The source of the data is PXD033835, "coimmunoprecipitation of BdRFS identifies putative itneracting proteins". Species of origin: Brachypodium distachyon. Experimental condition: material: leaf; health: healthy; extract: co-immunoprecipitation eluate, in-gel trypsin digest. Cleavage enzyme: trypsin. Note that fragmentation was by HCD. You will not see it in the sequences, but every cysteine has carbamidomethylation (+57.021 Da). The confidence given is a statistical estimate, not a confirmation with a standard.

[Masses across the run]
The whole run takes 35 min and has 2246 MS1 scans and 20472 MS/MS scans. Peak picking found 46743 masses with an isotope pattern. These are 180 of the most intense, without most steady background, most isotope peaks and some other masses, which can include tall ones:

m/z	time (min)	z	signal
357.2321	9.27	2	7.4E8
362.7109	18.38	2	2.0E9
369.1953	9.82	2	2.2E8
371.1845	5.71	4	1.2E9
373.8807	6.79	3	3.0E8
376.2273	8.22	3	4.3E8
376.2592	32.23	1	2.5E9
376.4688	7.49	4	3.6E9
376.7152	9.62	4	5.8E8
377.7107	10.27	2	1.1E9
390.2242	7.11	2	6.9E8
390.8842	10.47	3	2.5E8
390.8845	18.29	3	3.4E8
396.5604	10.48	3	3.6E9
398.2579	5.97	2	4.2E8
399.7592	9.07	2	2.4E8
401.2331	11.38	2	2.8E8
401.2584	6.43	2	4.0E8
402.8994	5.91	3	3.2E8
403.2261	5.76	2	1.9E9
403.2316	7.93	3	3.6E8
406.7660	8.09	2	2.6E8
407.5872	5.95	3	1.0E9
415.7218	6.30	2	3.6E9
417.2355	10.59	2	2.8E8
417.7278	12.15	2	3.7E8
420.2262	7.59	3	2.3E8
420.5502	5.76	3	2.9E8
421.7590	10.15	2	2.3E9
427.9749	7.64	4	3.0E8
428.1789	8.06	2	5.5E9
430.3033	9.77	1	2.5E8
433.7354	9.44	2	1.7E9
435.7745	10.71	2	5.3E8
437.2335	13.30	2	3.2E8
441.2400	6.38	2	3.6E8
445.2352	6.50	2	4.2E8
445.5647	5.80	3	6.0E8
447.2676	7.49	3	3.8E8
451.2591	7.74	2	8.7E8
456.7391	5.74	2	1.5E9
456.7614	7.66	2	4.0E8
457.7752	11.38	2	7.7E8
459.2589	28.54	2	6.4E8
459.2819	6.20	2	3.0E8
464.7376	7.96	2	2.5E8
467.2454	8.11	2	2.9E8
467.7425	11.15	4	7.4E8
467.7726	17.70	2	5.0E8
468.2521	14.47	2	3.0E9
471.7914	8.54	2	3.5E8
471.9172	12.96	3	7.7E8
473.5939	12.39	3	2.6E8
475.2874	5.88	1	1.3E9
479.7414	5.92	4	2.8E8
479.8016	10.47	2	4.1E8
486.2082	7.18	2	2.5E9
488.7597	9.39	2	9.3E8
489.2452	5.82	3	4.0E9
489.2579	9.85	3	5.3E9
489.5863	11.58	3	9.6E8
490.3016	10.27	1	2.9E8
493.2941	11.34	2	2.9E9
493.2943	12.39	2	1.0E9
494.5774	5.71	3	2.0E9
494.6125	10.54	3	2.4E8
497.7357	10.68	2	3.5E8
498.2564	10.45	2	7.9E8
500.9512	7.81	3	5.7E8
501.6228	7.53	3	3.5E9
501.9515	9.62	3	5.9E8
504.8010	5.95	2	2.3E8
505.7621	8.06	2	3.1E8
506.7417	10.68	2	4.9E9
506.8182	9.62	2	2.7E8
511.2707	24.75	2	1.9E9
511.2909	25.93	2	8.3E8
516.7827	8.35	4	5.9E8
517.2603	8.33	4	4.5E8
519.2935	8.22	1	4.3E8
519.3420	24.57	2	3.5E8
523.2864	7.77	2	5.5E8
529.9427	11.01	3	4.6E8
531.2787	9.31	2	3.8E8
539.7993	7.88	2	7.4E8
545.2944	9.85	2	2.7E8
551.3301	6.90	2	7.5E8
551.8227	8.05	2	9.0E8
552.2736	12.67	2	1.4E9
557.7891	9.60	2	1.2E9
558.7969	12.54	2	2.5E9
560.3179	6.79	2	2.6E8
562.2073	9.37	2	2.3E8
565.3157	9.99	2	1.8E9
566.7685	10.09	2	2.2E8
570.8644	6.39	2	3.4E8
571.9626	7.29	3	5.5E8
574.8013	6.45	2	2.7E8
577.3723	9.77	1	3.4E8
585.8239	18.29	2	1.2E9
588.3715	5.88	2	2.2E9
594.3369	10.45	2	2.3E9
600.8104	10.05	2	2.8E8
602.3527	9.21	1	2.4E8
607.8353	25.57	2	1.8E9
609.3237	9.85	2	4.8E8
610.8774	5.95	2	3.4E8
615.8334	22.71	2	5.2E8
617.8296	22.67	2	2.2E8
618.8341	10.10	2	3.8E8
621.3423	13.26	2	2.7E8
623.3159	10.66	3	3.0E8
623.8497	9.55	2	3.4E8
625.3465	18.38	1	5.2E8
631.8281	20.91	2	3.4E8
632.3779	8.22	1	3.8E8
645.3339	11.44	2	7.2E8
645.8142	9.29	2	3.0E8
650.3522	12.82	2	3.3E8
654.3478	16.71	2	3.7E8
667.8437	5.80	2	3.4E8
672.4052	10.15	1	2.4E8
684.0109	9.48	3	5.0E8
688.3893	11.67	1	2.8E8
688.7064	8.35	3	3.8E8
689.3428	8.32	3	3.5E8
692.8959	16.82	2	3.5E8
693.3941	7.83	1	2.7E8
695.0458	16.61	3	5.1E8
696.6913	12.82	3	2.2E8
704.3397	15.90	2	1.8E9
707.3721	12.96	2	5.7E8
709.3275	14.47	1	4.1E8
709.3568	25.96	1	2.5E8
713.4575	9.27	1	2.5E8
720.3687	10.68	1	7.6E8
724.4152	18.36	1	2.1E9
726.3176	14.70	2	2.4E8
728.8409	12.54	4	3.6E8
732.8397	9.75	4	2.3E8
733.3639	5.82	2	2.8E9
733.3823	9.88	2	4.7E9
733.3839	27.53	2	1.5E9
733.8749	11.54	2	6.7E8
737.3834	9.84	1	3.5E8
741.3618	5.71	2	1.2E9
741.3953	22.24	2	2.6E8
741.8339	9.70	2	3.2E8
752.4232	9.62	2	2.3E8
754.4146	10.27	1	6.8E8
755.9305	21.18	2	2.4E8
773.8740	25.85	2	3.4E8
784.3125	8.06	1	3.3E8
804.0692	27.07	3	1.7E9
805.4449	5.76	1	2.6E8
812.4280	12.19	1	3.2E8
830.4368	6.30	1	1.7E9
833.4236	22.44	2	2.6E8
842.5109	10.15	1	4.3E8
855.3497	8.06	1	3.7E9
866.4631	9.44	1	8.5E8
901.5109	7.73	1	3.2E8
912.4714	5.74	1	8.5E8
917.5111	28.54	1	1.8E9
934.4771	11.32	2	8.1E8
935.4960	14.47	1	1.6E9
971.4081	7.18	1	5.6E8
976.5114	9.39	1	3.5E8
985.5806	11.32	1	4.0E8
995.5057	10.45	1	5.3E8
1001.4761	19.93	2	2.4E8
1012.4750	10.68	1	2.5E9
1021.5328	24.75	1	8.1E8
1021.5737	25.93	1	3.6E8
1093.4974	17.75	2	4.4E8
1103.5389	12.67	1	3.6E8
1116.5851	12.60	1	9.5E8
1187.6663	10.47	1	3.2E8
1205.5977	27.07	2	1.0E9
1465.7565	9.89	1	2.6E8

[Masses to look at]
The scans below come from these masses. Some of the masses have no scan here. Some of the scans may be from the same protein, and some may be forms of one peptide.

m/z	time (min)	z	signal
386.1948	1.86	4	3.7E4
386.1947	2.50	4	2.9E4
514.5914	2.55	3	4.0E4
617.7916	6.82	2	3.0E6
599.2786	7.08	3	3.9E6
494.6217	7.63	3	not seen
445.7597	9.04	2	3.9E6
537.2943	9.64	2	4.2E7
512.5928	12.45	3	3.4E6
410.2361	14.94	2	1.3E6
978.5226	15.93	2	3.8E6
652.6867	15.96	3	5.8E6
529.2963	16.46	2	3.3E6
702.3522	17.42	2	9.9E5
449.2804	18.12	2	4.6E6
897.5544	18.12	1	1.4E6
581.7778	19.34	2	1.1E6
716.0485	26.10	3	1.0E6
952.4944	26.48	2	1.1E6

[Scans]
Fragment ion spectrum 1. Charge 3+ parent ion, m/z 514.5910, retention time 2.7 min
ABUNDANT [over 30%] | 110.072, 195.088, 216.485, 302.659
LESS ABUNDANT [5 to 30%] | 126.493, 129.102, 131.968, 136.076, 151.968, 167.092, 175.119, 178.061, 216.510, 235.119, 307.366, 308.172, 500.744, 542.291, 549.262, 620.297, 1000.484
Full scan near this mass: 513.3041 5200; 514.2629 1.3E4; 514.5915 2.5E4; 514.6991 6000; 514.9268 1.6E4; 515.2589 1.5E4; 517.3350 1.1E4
Fragment matches: 175.119 y1 +R | 549.262 y5 | 620.297 y6 +A | 1000.484 y10 | 500.744 y10(2+) | 195.088 b2 +GH | 308.172 b3 +L | 167.092 a2 | 235.119 int PH | 110.072 imm. H
ID: GHLPHHGSVAGETSR
How sure: 90%
Alternatives: none
Protein: CBS domain-containing protein (LOC100829015, I1I2S1)

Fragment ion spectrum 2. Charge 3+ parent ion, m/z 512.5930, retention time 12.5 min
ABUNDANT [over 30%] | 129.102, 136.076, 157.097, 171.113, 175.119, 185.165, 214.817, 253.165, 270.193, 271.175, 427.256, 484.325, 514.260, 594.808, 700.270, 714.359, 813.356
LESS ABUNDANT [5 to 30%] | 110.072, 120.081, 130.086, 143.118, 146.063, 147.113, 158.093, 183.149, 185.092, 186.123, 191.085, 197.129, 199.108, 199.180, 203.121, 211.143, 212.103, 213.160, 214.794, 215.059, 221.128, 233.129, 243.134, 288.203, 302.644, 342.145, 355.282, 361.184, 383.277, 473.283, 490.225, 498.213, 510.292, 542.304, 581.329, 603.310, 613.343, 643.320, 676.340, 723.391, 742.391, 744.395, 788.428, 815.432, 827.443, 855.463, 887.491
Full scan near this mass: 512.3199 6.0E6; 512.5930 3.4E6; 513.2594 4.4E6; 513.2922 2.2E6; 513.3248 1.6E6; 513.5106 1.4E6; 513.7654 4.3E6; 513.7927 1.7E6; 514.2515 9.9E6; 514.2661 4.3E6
Fragment matches: 175.119 y1 +R | 427.256 y8(2+) | 594.808 y11(2+) +GYD | 676.340 y12(2+) +Y | 185.092 b2 +SP | 158.093 y1-NH3 | 723.391 y7-NH3 | 157.097 a2 | 136.076 imm. Y
ID: SPYGYDLPGRPTGR
How sure: 70%
Alternatives: none
Protein: GDSL esterase/lipase (LOC100832921, I1IVV7), if the peptide is right

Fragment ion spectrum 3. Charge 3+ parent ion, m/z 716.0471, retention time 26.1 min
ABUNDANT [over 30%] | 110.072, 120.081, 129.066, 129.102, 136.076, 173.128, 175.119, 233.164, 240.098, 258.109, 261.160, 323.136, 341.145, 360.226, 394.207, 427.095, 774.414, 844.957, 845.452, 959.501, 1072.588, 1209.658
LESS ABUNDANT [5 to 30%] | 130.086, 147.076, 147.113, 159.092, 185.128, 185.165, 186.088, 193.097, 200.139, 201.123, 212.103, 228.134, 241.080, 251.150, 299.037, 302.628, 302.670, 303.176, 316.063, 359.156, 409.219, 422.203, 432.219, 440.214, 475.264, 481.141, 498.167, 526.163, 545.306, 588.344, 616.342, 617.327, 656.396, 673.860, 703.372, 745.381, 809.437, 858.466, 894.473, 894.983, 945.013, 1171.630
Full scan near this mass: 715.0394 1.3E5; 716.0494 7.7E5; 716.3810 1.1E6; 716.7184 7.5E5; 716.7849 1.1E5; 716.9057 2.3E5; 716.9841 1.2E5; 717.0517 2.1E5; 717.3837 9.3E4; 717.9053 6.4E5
Fragment matches: 175.119 y1 +R | 303.176 y3 +AG | 432.219 y4 +E | 545.306 y5 +I | 616.342 y6 +A | 745.381 y7 +E | 858.466 y8 +L | 1072.588 y10 +LT | 1209.658 y11 +H | 673.860 y12(2+) +H | 809.437 y15(2+) +GTL | 844.957 y16(2+) +A | 945.013 y18(2+) +TV | 258.109 b2 +EQ | 359.156 b3 +T | 240.098 b2-H2O | 241.080 b2-NH3 | 341.145 b3-H2O | 440.214 b4-H2O | 228.134 int VAG | 409.219 int GTLH | 110.072 imm. H | 845.452 y16(2+) 13C
ID: EQTVAGTLHHLTLEAIEAGR
How sure: 99%
Alternatives: none
Protein: Cysteine proteinase inhibitor (LOC100826431, A0A0Q3FZP8)

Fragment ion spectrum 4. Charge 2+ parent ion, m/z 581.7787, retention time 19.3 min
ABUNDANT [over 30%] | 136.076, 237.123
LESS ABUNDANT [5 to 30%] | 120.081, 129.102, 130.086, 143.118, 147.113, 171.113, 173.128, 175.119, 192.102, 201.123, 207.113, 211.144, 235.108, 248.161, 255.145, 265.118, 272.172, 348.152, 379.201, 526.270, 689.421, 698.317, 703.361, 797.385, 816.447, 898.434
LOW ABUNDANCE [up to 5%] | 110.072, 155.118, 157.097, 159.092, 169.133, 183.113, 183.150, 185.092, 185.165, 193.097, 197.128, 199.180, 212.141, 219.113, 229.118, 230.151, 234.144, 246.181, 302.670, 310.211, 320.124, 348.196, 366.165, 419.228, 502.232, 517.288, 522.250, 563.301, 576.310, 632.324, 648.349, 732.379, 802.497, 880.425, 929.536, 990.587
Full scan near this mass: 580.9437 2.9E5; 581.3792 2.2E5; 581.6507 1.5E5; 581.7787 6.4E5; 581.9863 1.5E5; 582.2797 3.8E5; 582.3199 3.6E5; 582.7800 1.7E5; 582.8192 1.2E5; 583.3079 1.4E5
Fragment matches: 147.113 y1 +K | 248.161 y2 +T | 379.201 y3 +M | 526.270 y4 +F | 698.317 y6 +GD | 797.385 y7 +V | 898.434 y8 +T | 265.118 b2 +TY | 366.165 b3 +T | 522.250 b5 +VG | 129.102 y1-H2O | 130.086 y1-NH3 | 230.151 y2-H2O | 880.425 y8-H2O | 348.152 b3-H2O | 237.123 a2 | 157.097 int VG | 173.128 int TV-CO | 183.113 int TV-H2O | 201.123 int TV | 320.124 int GDF | 120.081 imm. F | 136.076 imm. Y
ID: TYTVGDFMTK
How sure: 99%
Alternatives: none
Protein: CBS domain-containing protein (LOC100829015, I1I2S1)

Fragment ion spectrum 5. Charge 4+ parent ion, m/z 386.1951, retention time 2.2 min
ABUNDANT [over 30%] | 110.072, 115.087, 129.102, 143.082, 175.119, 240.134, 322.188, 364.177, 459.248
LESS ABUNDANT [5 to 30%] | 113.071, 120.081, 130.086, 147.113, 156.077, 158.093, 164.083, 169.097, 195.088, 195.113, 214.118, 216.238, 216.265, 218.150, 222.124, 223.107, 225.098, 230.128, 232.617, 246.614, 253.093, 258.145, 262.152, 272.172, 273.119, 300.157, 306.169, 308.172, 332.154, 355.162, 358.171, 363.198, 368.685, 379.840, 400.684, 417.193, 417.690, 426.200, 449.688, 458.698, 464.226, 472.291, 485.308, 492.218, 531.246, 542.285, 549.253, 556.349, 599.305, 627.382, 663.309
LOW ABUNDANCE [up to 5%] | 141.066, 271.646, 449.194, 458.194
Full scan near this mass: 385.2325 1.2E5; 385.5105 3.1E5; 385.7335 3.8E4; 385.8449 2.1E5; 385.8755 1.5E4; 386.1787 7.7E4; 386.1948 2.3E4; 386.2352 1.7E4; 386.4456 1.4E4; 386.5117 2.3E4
Same neutral mass as scan 1, at another charge and at about the same time. Recurring here: that scan's b2, b3 and y1.
Fragment matches: 175.119 y1 +R | 262.152 y2 +S | 363.198 y3 +T | 195.088 b2 +GH | 308.172 b3 +L | 542.285 b5 +PH | 271.646 b5(2+) | 368.685 b7(2+) +HG | 158.093 y1-NH3 | 531.246 y5-H2O | 110.072 imm. H
ID: GHLPHHGSVAGETSR
How sure: 99%
Alternatives: none
Protein: CBS domain-containing protein (LOC100829015, I1I2S1)

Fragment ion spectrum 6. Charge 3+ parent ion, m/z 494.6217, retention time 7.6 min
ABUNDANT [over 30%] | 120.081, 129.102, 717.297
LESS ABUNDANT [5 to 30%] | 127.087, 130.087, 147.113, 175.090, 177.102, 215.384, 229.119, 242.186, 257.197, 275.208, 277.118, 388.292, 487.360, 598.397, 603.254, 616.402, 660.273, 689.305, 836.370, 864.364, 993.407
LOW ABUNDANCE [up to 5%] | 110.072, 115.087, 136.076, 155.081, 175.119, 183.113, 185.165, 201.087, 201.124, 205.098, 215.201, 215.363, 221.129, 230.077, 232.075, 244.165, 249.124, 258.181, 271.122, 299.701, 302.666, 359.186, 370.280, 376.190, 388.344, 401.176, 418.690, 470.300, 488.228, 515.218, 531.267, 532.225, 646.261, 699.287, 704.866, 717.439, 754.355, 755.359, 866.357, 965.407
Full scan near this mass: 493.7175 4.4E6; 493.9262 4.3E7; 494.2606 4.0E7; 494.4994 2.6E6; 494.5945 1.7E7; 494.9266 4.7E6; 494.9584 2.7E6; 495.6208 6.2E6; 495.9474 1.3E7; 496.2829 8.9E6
Fragment matches: no ion series assigned
ID: none found

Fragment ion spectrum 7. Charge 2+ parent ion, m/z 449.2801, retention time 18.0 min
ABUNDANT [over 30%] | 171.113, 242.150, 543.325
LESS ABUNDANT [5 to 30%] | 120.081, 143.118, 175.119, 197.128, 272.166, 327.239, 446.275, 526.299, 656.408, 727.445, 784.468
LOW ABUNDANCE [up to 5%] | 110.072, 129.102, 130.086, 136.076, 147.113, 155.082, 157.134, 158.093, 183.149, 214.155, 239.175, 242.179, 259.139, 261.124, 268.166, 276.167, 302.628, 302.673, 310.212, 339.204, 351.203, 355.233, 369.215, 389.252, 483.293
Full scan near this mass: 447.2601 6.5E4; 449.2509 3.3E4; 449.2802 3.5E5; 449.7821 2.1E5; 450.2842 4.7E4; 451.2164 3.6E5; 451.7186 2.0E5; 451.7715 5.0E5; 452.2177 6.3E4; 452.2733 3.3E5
Fragment matches: 175.119 y1 +R | 276.167 y2 +T | 389.252 y3 +L | 446.275 y4 +G | 543.325 y5 +P | 272.166 y5(2+) | 656.408 y6 +L | 727.445 y7 +A | 784.468 y8 +G | 171.113 b2 +LG | 242.150 b3 +A | 355.233 b4 +L | 158.093 y1-NH3 | 259.139 y2-NH3 | 526.299 y5-NH3 | 143.118 a2 | 214.155 a3 | 327.239 a4 | 155.082 int PG | 268.166 int LPG | 339.204 int GALP | 369.215 int PGLT
ID: LGALPGLTR
How sure: 99%
Alternatives: none
Protein: Small ribosomal subunit protein uS4c (rps4, B3TN53)

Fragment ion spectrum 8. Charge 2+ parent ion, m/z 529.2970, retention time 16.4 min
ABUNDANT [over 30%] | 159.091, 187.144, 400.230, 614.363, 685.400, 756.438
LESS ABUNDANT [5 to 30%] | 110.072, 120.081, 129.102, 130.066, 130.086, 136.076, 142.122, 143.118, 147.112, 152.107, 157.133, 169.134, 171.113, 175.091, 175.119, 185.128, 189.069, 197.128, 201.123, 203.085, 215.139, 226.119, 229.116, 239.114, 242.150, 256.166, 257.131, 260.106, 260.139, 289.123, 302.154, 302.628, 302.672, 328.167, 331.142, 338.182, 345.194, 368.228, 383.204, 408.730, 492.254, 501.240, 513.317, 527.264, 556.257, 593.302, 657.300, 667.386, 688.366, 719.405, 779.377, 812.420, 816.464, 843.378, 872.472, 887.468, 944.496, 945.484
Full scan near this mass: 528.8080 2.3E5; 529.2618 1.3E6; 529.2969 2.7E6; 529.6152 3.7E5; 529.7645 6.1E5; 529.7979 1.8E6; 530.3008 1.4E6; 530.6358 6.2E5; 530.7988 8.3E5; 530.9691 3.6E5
Fragment matches: 175.119 y1 +R | 400.230 y4 +PGA | 513.317 y5 +I | 614.363 y6 +T | 685.400 y7 +A | 756.438 y8 +A | 887.468 y9 +M | 944.496 y10 +G | 171.113 b2 +LG | 302.154 b3 +M | 383.204 y4-NH3 | 667.386 y7-H2O | 527.264 b6-H2O | 143.118 a2 | 175.091 int MA-CO | 187.144 int TI-CO | 189.069 int GM | 197.128 int TI-H2O | 203.085 int MA | 215.139 int TI | 226.119 int PGA | 260.106 int GMA | 331.142 int GMAA
ID: LGMAATIPGAR
How sure: 99%
Alternatives: none
Protein: Small ribosomal subunit protein uS4c (rps4, B3TN53)

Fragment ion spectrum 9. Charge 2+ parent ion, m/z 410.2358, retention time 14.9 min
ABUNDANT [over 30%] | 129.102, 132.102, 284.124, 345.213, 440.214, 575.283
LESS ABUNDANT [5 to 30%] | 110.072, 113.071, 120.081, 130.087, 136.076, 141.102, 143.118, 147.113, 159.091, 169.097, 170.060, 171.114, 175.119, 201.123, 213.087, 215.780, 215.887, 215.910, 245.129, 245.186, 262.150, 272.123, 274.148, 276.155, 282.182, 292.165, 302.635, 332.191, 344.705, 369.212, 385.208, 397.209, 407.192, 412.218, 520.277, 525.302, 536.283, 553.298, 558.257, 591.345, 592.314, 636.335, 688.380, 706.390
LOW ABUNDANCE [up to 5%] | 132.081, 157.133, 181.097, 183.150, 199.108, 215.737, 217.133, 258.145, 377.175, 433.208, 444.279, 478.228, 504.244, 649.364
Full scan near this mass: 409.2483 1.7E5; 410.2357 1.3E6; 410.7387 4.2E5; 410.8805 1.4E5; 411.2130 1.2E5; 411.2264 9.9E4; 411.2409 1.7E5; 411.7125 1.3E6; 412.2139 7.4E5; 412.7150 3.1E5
Fragment matches: 132.102 y1 +L | 245.186 y2 +I | 292.165 b2 +YK | 407.192 b3 +D | 504.244 b4 +P | 575.283 b5 +A | 558.257 b5-NH3 | 282.182 int PAI | 284.124 int DPA | 397.209 int DPAI | 412.218 int KDPA | 136.076 imm. Y
ID: YKDPAIL
How sure: 95%
Alternatives: none
Protein: NADP-dependent oxidoreductase domain-containing protein (LOC100830287, I1GQB3)

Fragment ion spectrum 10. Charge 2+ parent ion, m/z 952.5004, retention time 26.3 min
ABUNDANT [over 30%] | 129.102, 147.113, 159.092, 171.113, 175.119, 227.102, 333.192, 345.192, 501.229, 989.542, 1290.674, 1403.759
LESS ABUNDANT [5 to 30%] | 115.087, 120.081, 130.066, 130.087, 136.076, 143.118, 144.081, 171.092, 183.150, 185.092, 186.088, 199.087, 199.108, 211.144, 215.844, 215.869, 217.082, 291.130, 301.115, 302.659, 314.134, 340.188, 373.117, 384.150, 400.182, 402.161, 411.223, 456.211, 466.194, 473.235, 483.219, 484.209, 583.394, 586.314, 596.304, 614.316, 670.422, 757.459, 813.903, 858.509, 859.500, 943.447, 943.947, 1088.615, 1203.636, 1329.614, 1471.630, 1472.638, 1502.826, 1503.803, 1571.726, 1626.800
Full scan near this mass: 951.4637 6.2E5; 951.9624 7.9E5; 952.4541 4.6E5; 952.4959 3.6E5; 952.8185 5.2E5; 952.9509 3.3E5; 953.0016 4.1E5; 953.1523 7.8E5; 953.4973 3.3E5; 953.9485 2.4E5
Fragment matches: 175.119 y1 +R | 583.394 y5 | 670.422 y6 +S | 757.459 y7 +S | 858.509 y8 +T | 989.542 y9 +M | 1088.615 y10 +V | 1203.636 y11 +D | 1290.674 y12 +S | 1403.759 y13 +I | 1502.826 y14 +V | 217.082 b2 +TN(+0.98) | 402.161 b4 +GQ | 501.229 b5 +V | 614.316 b6 +I | 384.150 b4-H2O | 483.219 b5-H2O | 484.209 b5-NH3 | 596.304 b6-H2O | 473.235 a5 | 301.115 int N(+0.98)GQ | 400.182 int N(+0.98)GQV
ID: TN(+0.98)GQVISDVMTSSPLVVR
How sure: 98%
Alternatives: none
Protein: CBS domain-containing protein (LOC100829015, I1I2S1)

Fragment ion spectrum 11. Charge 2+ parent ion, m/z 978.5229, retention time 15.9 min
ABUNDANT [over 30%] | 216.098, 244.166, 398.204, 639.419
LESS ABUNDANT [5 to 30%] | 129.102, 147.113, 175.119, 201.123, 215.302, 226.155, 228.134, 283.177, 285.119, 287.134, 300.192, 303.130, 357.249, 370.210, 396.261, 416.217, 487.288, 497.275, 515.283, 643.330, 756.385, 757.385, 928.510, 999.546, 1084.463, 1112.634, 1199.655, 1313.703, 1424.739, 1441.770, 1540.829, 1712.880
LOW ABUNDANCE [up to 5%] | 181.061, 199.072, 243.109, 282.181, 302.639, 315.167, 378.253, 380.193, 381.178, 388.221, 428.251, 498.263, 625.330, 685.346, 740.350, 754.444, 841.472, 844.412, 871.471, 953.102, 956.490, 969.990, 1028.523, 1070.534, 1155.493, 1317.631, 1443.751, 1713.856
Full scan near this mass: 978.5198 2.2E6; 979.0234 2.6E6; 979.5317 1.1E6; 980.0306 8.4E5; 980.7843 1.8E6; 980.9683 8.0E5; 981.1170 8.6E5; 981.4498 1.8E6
Fragment matches: 147.113 y1 +K | 244.166 y2 +P | 357.249 y3 +L | 639.419 y6 +PGK | 754.444 y7 +D | 841.472 y8 +S | 928.510 y9 +S | 999.546 y10 +A | 1112.634 y11 +I | 1199.655 y12 +S | 1313.703 y13 +N | 1441.770 y14 +Q | 1540.829 y15 +V | 216.098 b2 +SQ | 303.130 b3 +S | 416.217 b4 +L | 515.283 b5 +V | 757.385 b7 +QN | 844.412 b8 +S | 1317.631 b13 | 1712.880 b17 | 129.102 y1-H2O | 226.155 y2-H2O | 1424.739 y14-NH3 | 199.072 b2-NH3 | 285.119 b3-H2O | 398.204 b4-H2O | 497.275 b5-H2O | 625.330 b6-H2O | 740.350 b7-NH3 | 388.221 a4 | 487.288 a5 | 201.123 int SL | 228.134 int VQ | 243.109 int QN | 282.181 int SLV-H2O | 283.177 int PGK | 300.192 int SLV | 315.167 int NSI | 396.261 int PGKL | 428.251 int QSLV
ID: SQSLVQNSIASSDPGKLPK
How sure: 99%
Alternatives: none
Protein: Small ribosomal subunit protein uS4c (rps4, B3TN53)

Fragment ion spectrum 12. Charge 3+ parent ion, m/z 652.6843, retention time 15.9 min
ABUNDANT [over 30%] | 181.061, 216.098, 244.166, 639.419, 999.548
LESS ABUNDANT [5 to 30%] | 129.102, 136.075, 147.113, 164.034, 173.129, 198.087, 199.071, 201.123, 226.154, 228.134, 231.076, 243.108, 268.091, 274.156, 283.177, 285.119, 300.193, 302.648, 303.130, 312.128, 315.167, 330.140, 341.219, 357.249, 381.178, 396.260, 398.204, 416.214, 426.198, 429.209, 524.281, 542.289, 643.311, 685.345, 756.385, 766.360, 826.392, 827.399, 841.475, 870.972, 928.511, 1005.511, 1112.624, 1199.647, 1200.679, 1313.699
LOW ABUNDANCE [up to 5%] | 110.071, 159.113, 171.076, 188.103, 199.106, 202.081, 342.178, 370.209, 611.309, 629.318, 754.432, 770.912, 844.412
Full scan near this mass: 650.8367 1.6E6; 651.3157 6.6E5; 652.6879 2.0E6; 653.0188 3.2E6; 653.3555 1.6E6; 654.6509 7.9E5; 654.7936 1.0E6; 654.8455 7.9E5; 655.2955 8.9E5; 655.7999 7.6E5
Same neutral mass as scan 11, in a different charge state and at about the same time. Recurring here: that scan's y3, y6, y8, y9, y10, y11, y12 and y13.
Fragment matches: 147.113 y1 +K | 244.166 y2 +P | 357.249 y3 +L | 639.419 y6 +PGK | 841.475 y8 +SD | 928.511 y9 +S | 999.548 y10 +A | 1112.624 y11 +I | 1199.647 y12 +S | 1313.699 y13 +N | 770.912 y15(2+) +VQ | 870.972 y17(2+) +SL | 216.098 b2 +SQ | 303.130 b3 +S | 416.214 b4 +L | 844.412 b8 | 129.102 y1-H2O | 226.154 y2-H2O | 198.087 b2-H2O | 199.071 b2-NH3 | 285.119 b3-H2O | 398.204 b4-H2O | 827.399 b8-NH3 | 188.103 a2 | 173.129 int SL-CO | 201.123 int SL | 202.081 int NS | 228.134 int VQ | 243.108 int QN | 283.177 int PGK | 300.193 int SLV | 312.128 int QNS-H2O | 315.167 int NSI | 330.140 int QNS | 341.219 int LVQ | 342.178 int VQN | 396.260 int PGKL | 429.209 int VQNS
ID: SQSLVQNSIASSDPGKLPK
How sure: 99%
Alternatives: none
Protein: Small ribosomal subunit protein uS4c (rps4, B3TN53)

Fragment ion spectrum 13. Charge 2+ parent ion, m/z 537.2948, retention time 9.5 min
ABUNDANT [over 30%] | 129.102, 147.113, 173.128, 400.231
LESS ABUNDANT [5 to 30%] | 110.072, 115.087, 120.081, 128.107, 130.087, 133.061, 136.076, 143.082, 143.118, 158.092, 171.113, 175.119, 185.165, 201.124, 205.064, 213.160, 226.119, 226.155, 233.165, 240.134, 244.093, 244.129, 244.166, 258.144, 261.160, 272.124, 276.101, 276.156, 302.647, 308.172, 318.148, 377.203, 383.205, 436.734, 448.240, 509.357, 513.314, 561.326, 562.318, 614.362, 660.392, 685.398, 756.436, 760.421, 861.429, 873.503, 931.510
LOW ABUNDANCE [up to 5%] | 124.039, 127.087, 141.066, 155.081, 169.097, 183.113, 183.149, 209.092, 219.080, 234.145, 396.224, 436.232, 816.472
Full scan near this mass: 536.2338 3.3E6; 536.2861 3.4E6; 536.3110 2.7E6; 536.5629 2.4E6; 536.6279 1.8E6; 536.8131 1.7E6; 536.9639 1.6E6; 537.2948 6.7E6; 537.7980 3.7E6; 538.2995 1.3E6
Relative to scan 8, the neutral mass is about 16.00 Da heavier. The peaks in common include scan 8's b2, y1, y4, y5, y6, y7 and y8. Shifted by that mass: that scan's b3 to 318.148.
Fragment matches: 175.119 y1 +R | 400.231 y4 +PGA | 513.314 y5 +I | 614.362 y6 +T | 685.398 y7 +A | 756.436 y8 +A | 171.113 b2 +LG | 318.148 b3 +M(+15.99) | 158.092 y1-NH3 | 383.205 y4-NH3 | 396.224 b5-CH4SO | 143.118 a2 | 226.119 int PGA | 244.129 int AAT | 276.101 int GM(+15.99)A
ID: LGM(+15.99)AATIPGAR
How sure: 99%
Alternatives: none
Protein: Small ribosomal subunit protein uS4c (rps4, B3TN53)

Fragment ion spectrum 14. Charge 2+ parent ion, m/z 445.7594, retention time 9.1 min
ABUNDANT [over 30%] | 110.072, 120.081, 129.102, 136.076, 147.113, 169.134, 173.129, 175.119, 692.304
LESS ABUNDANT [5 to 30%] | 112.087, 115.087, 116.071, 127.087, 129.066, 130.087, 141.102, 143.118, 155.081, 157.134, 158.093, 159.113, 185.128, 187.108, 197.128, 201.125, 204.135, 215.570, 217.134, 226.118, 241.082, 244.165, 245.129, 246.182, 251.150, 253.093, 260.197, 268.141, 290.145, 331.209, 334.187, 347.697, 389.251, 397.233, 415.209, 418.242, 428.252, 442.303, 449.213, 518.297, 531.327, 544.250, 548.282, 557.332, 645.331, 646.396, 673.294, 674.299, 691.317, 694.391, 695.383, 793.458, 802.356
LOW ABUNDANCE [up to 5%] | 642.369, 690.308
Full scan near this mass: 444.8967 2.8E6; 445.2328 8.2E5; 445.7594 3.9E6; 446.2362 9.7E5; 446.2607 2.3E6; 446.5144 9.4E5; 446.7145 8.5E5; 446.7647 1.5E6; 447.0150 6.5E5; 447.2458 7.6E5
Fragment matches: 147.113 y1 +K | 246.182 y2 +V | 442.303 y4 +PV | 557.332 y5 +D | 694.391 y6 +H | 347.697 y6(2+) | 793.458 y7 +V | 397.233 y7(2+) | 197.128 b2 +PV | 334.187 b3 +H | 449.213 b4 +D | 645.331 b6 +PV | 129.102 y1-H2O | 130.087 y1-NH3 | 169.134 a2 | 110.072 imm. H
ID: PVHDPVVK
How sure: 99%
Alternatives: none
Protein: Cysteine proteinase inhibitor (LOC100826431, A0A0Q3FZP8)

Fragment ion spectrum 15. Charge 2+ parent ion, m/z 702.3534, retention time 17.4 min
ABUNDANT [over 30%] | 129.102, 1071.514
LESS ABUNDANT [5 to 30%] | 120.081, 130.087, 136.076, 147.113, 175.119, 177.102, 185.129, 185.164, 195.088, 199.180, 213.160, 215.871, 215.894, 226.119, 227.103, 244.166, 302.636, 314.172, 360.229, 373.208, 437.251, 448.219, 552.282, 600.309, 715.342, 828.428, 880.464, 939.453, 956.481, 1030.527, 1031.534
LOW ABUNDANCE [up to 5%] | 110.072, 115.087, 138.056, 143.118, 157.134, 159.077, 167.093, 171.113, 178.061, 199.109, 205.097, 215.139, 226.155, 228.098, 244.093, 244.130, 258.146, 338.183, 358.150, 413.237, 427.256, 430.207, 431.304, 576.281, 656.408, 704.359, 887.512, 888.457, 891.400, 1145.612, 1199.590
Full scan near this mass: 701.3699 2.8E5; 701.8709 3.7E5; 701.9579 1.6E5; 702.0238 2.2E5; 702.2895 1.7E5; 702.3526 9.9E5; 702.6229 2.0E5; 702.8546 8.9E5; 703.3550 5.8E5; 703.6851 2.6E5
Fragment matches: 175.119 y1 +R | 338.183 y2 +Y | 437.251 y3 +V | 552.282 y4 +D | 715.342 y5 +Y | 828.428 y6 +I | 956.481 y7 +Q | 1071.514 y8 +D | 1199.590 y9 +K | 600.309 y9(2+) | 205.097 b2 +GF | 448.219 b4 +KD | 576.281 b5 +Q | 939.453 y7-NH3 | 430.207 b4-H2O | 177.102 a2 | 120.081 imm. F | 136.076 imm. Y
ID: GFKDQIYDVYR
How sure: 99%
Alternatives: none
Protein: RNA helicase (LOC100830518, I1IFR0)

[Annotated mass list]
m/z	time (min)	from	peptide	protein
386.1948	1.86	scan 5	GHLPHHGSVAGETSR	CBS domain-containing protein (I1I2S1)
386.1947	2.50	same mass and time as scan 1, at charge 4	GHLPHHGSVAGETSR	CBS domain-containing protein (I1I2S1)
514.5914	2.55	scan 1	GHLPHHGSVAGETSR	CBS domain-containing protein (I1I2S1)
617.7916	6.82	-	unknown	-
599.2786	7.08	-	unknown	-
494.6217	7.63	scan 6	unknown	-
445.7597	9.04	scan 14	PVHDPVVK	Cysteine proteinase inhibitor (A0A0Q3FZP8)
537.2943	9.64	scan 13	LGM(+15.99)AATIPGAR	rps4
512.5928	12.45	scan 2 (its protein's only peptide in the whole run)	SPYGYDLPGRPTGR (uncertain)	GDSL esterase/lipase (I1IVV7), if the peptide is right (rests on one peptide)
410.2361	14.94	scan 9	YKDPAIL	NADP-dependent oxidoreductase domain-containing protein (I1GQB3)
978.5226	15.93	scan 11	SQSLVQNSIASSDPGKLPK	rps4
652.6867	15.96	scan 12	SQSLVQNSIASSDPGKLPK	rps4
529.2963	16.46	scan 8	LGMAATIPGAR	rps4
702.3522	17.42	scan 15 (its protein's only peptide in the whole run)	GFKDQIYDVYR	RNA helicase (I1IFR0) (rests on one peptide)
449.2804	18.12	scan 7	LGALPGLTR	rps4
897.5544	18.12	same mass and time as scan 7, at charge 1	LGALPGLTR	rps4
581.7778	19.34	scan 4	TYTVGDFMTK	CBS domain-containing protein (I1I2S1)
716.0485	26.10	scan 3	EQTVAGTLHHLTLEAIEAGR	Cysteine proteinase inhibitor (A0A0Q3FZP8)
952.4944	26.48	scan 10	TN(+0.98)GQVISDVMTSSPLVVR	CBS domain-containing protein (I1I2S1)

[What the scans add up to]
- Scans 1, 4, 5 and 10: 3 peptides of CBS domain-containing protein (LOC100829015, I1I2S1). These scans cover residues 56-80 and 163-180 of its 233 residues.
- Scans 3 and 14: 2 peptides of Cysteine proteinase inhibitor (LOC100826431, A0A0Q3FZP8). These scans cover residues 84-103 and 154-161 of its 242 residues.
- Scans 7, 8, 11, 12 and 13: 3 peptides of Small ribosomal subunit protein uS4c (rps4, B3TN53). These scans cover residues 15-23, 98-108 and 144-162 of its 201 residues.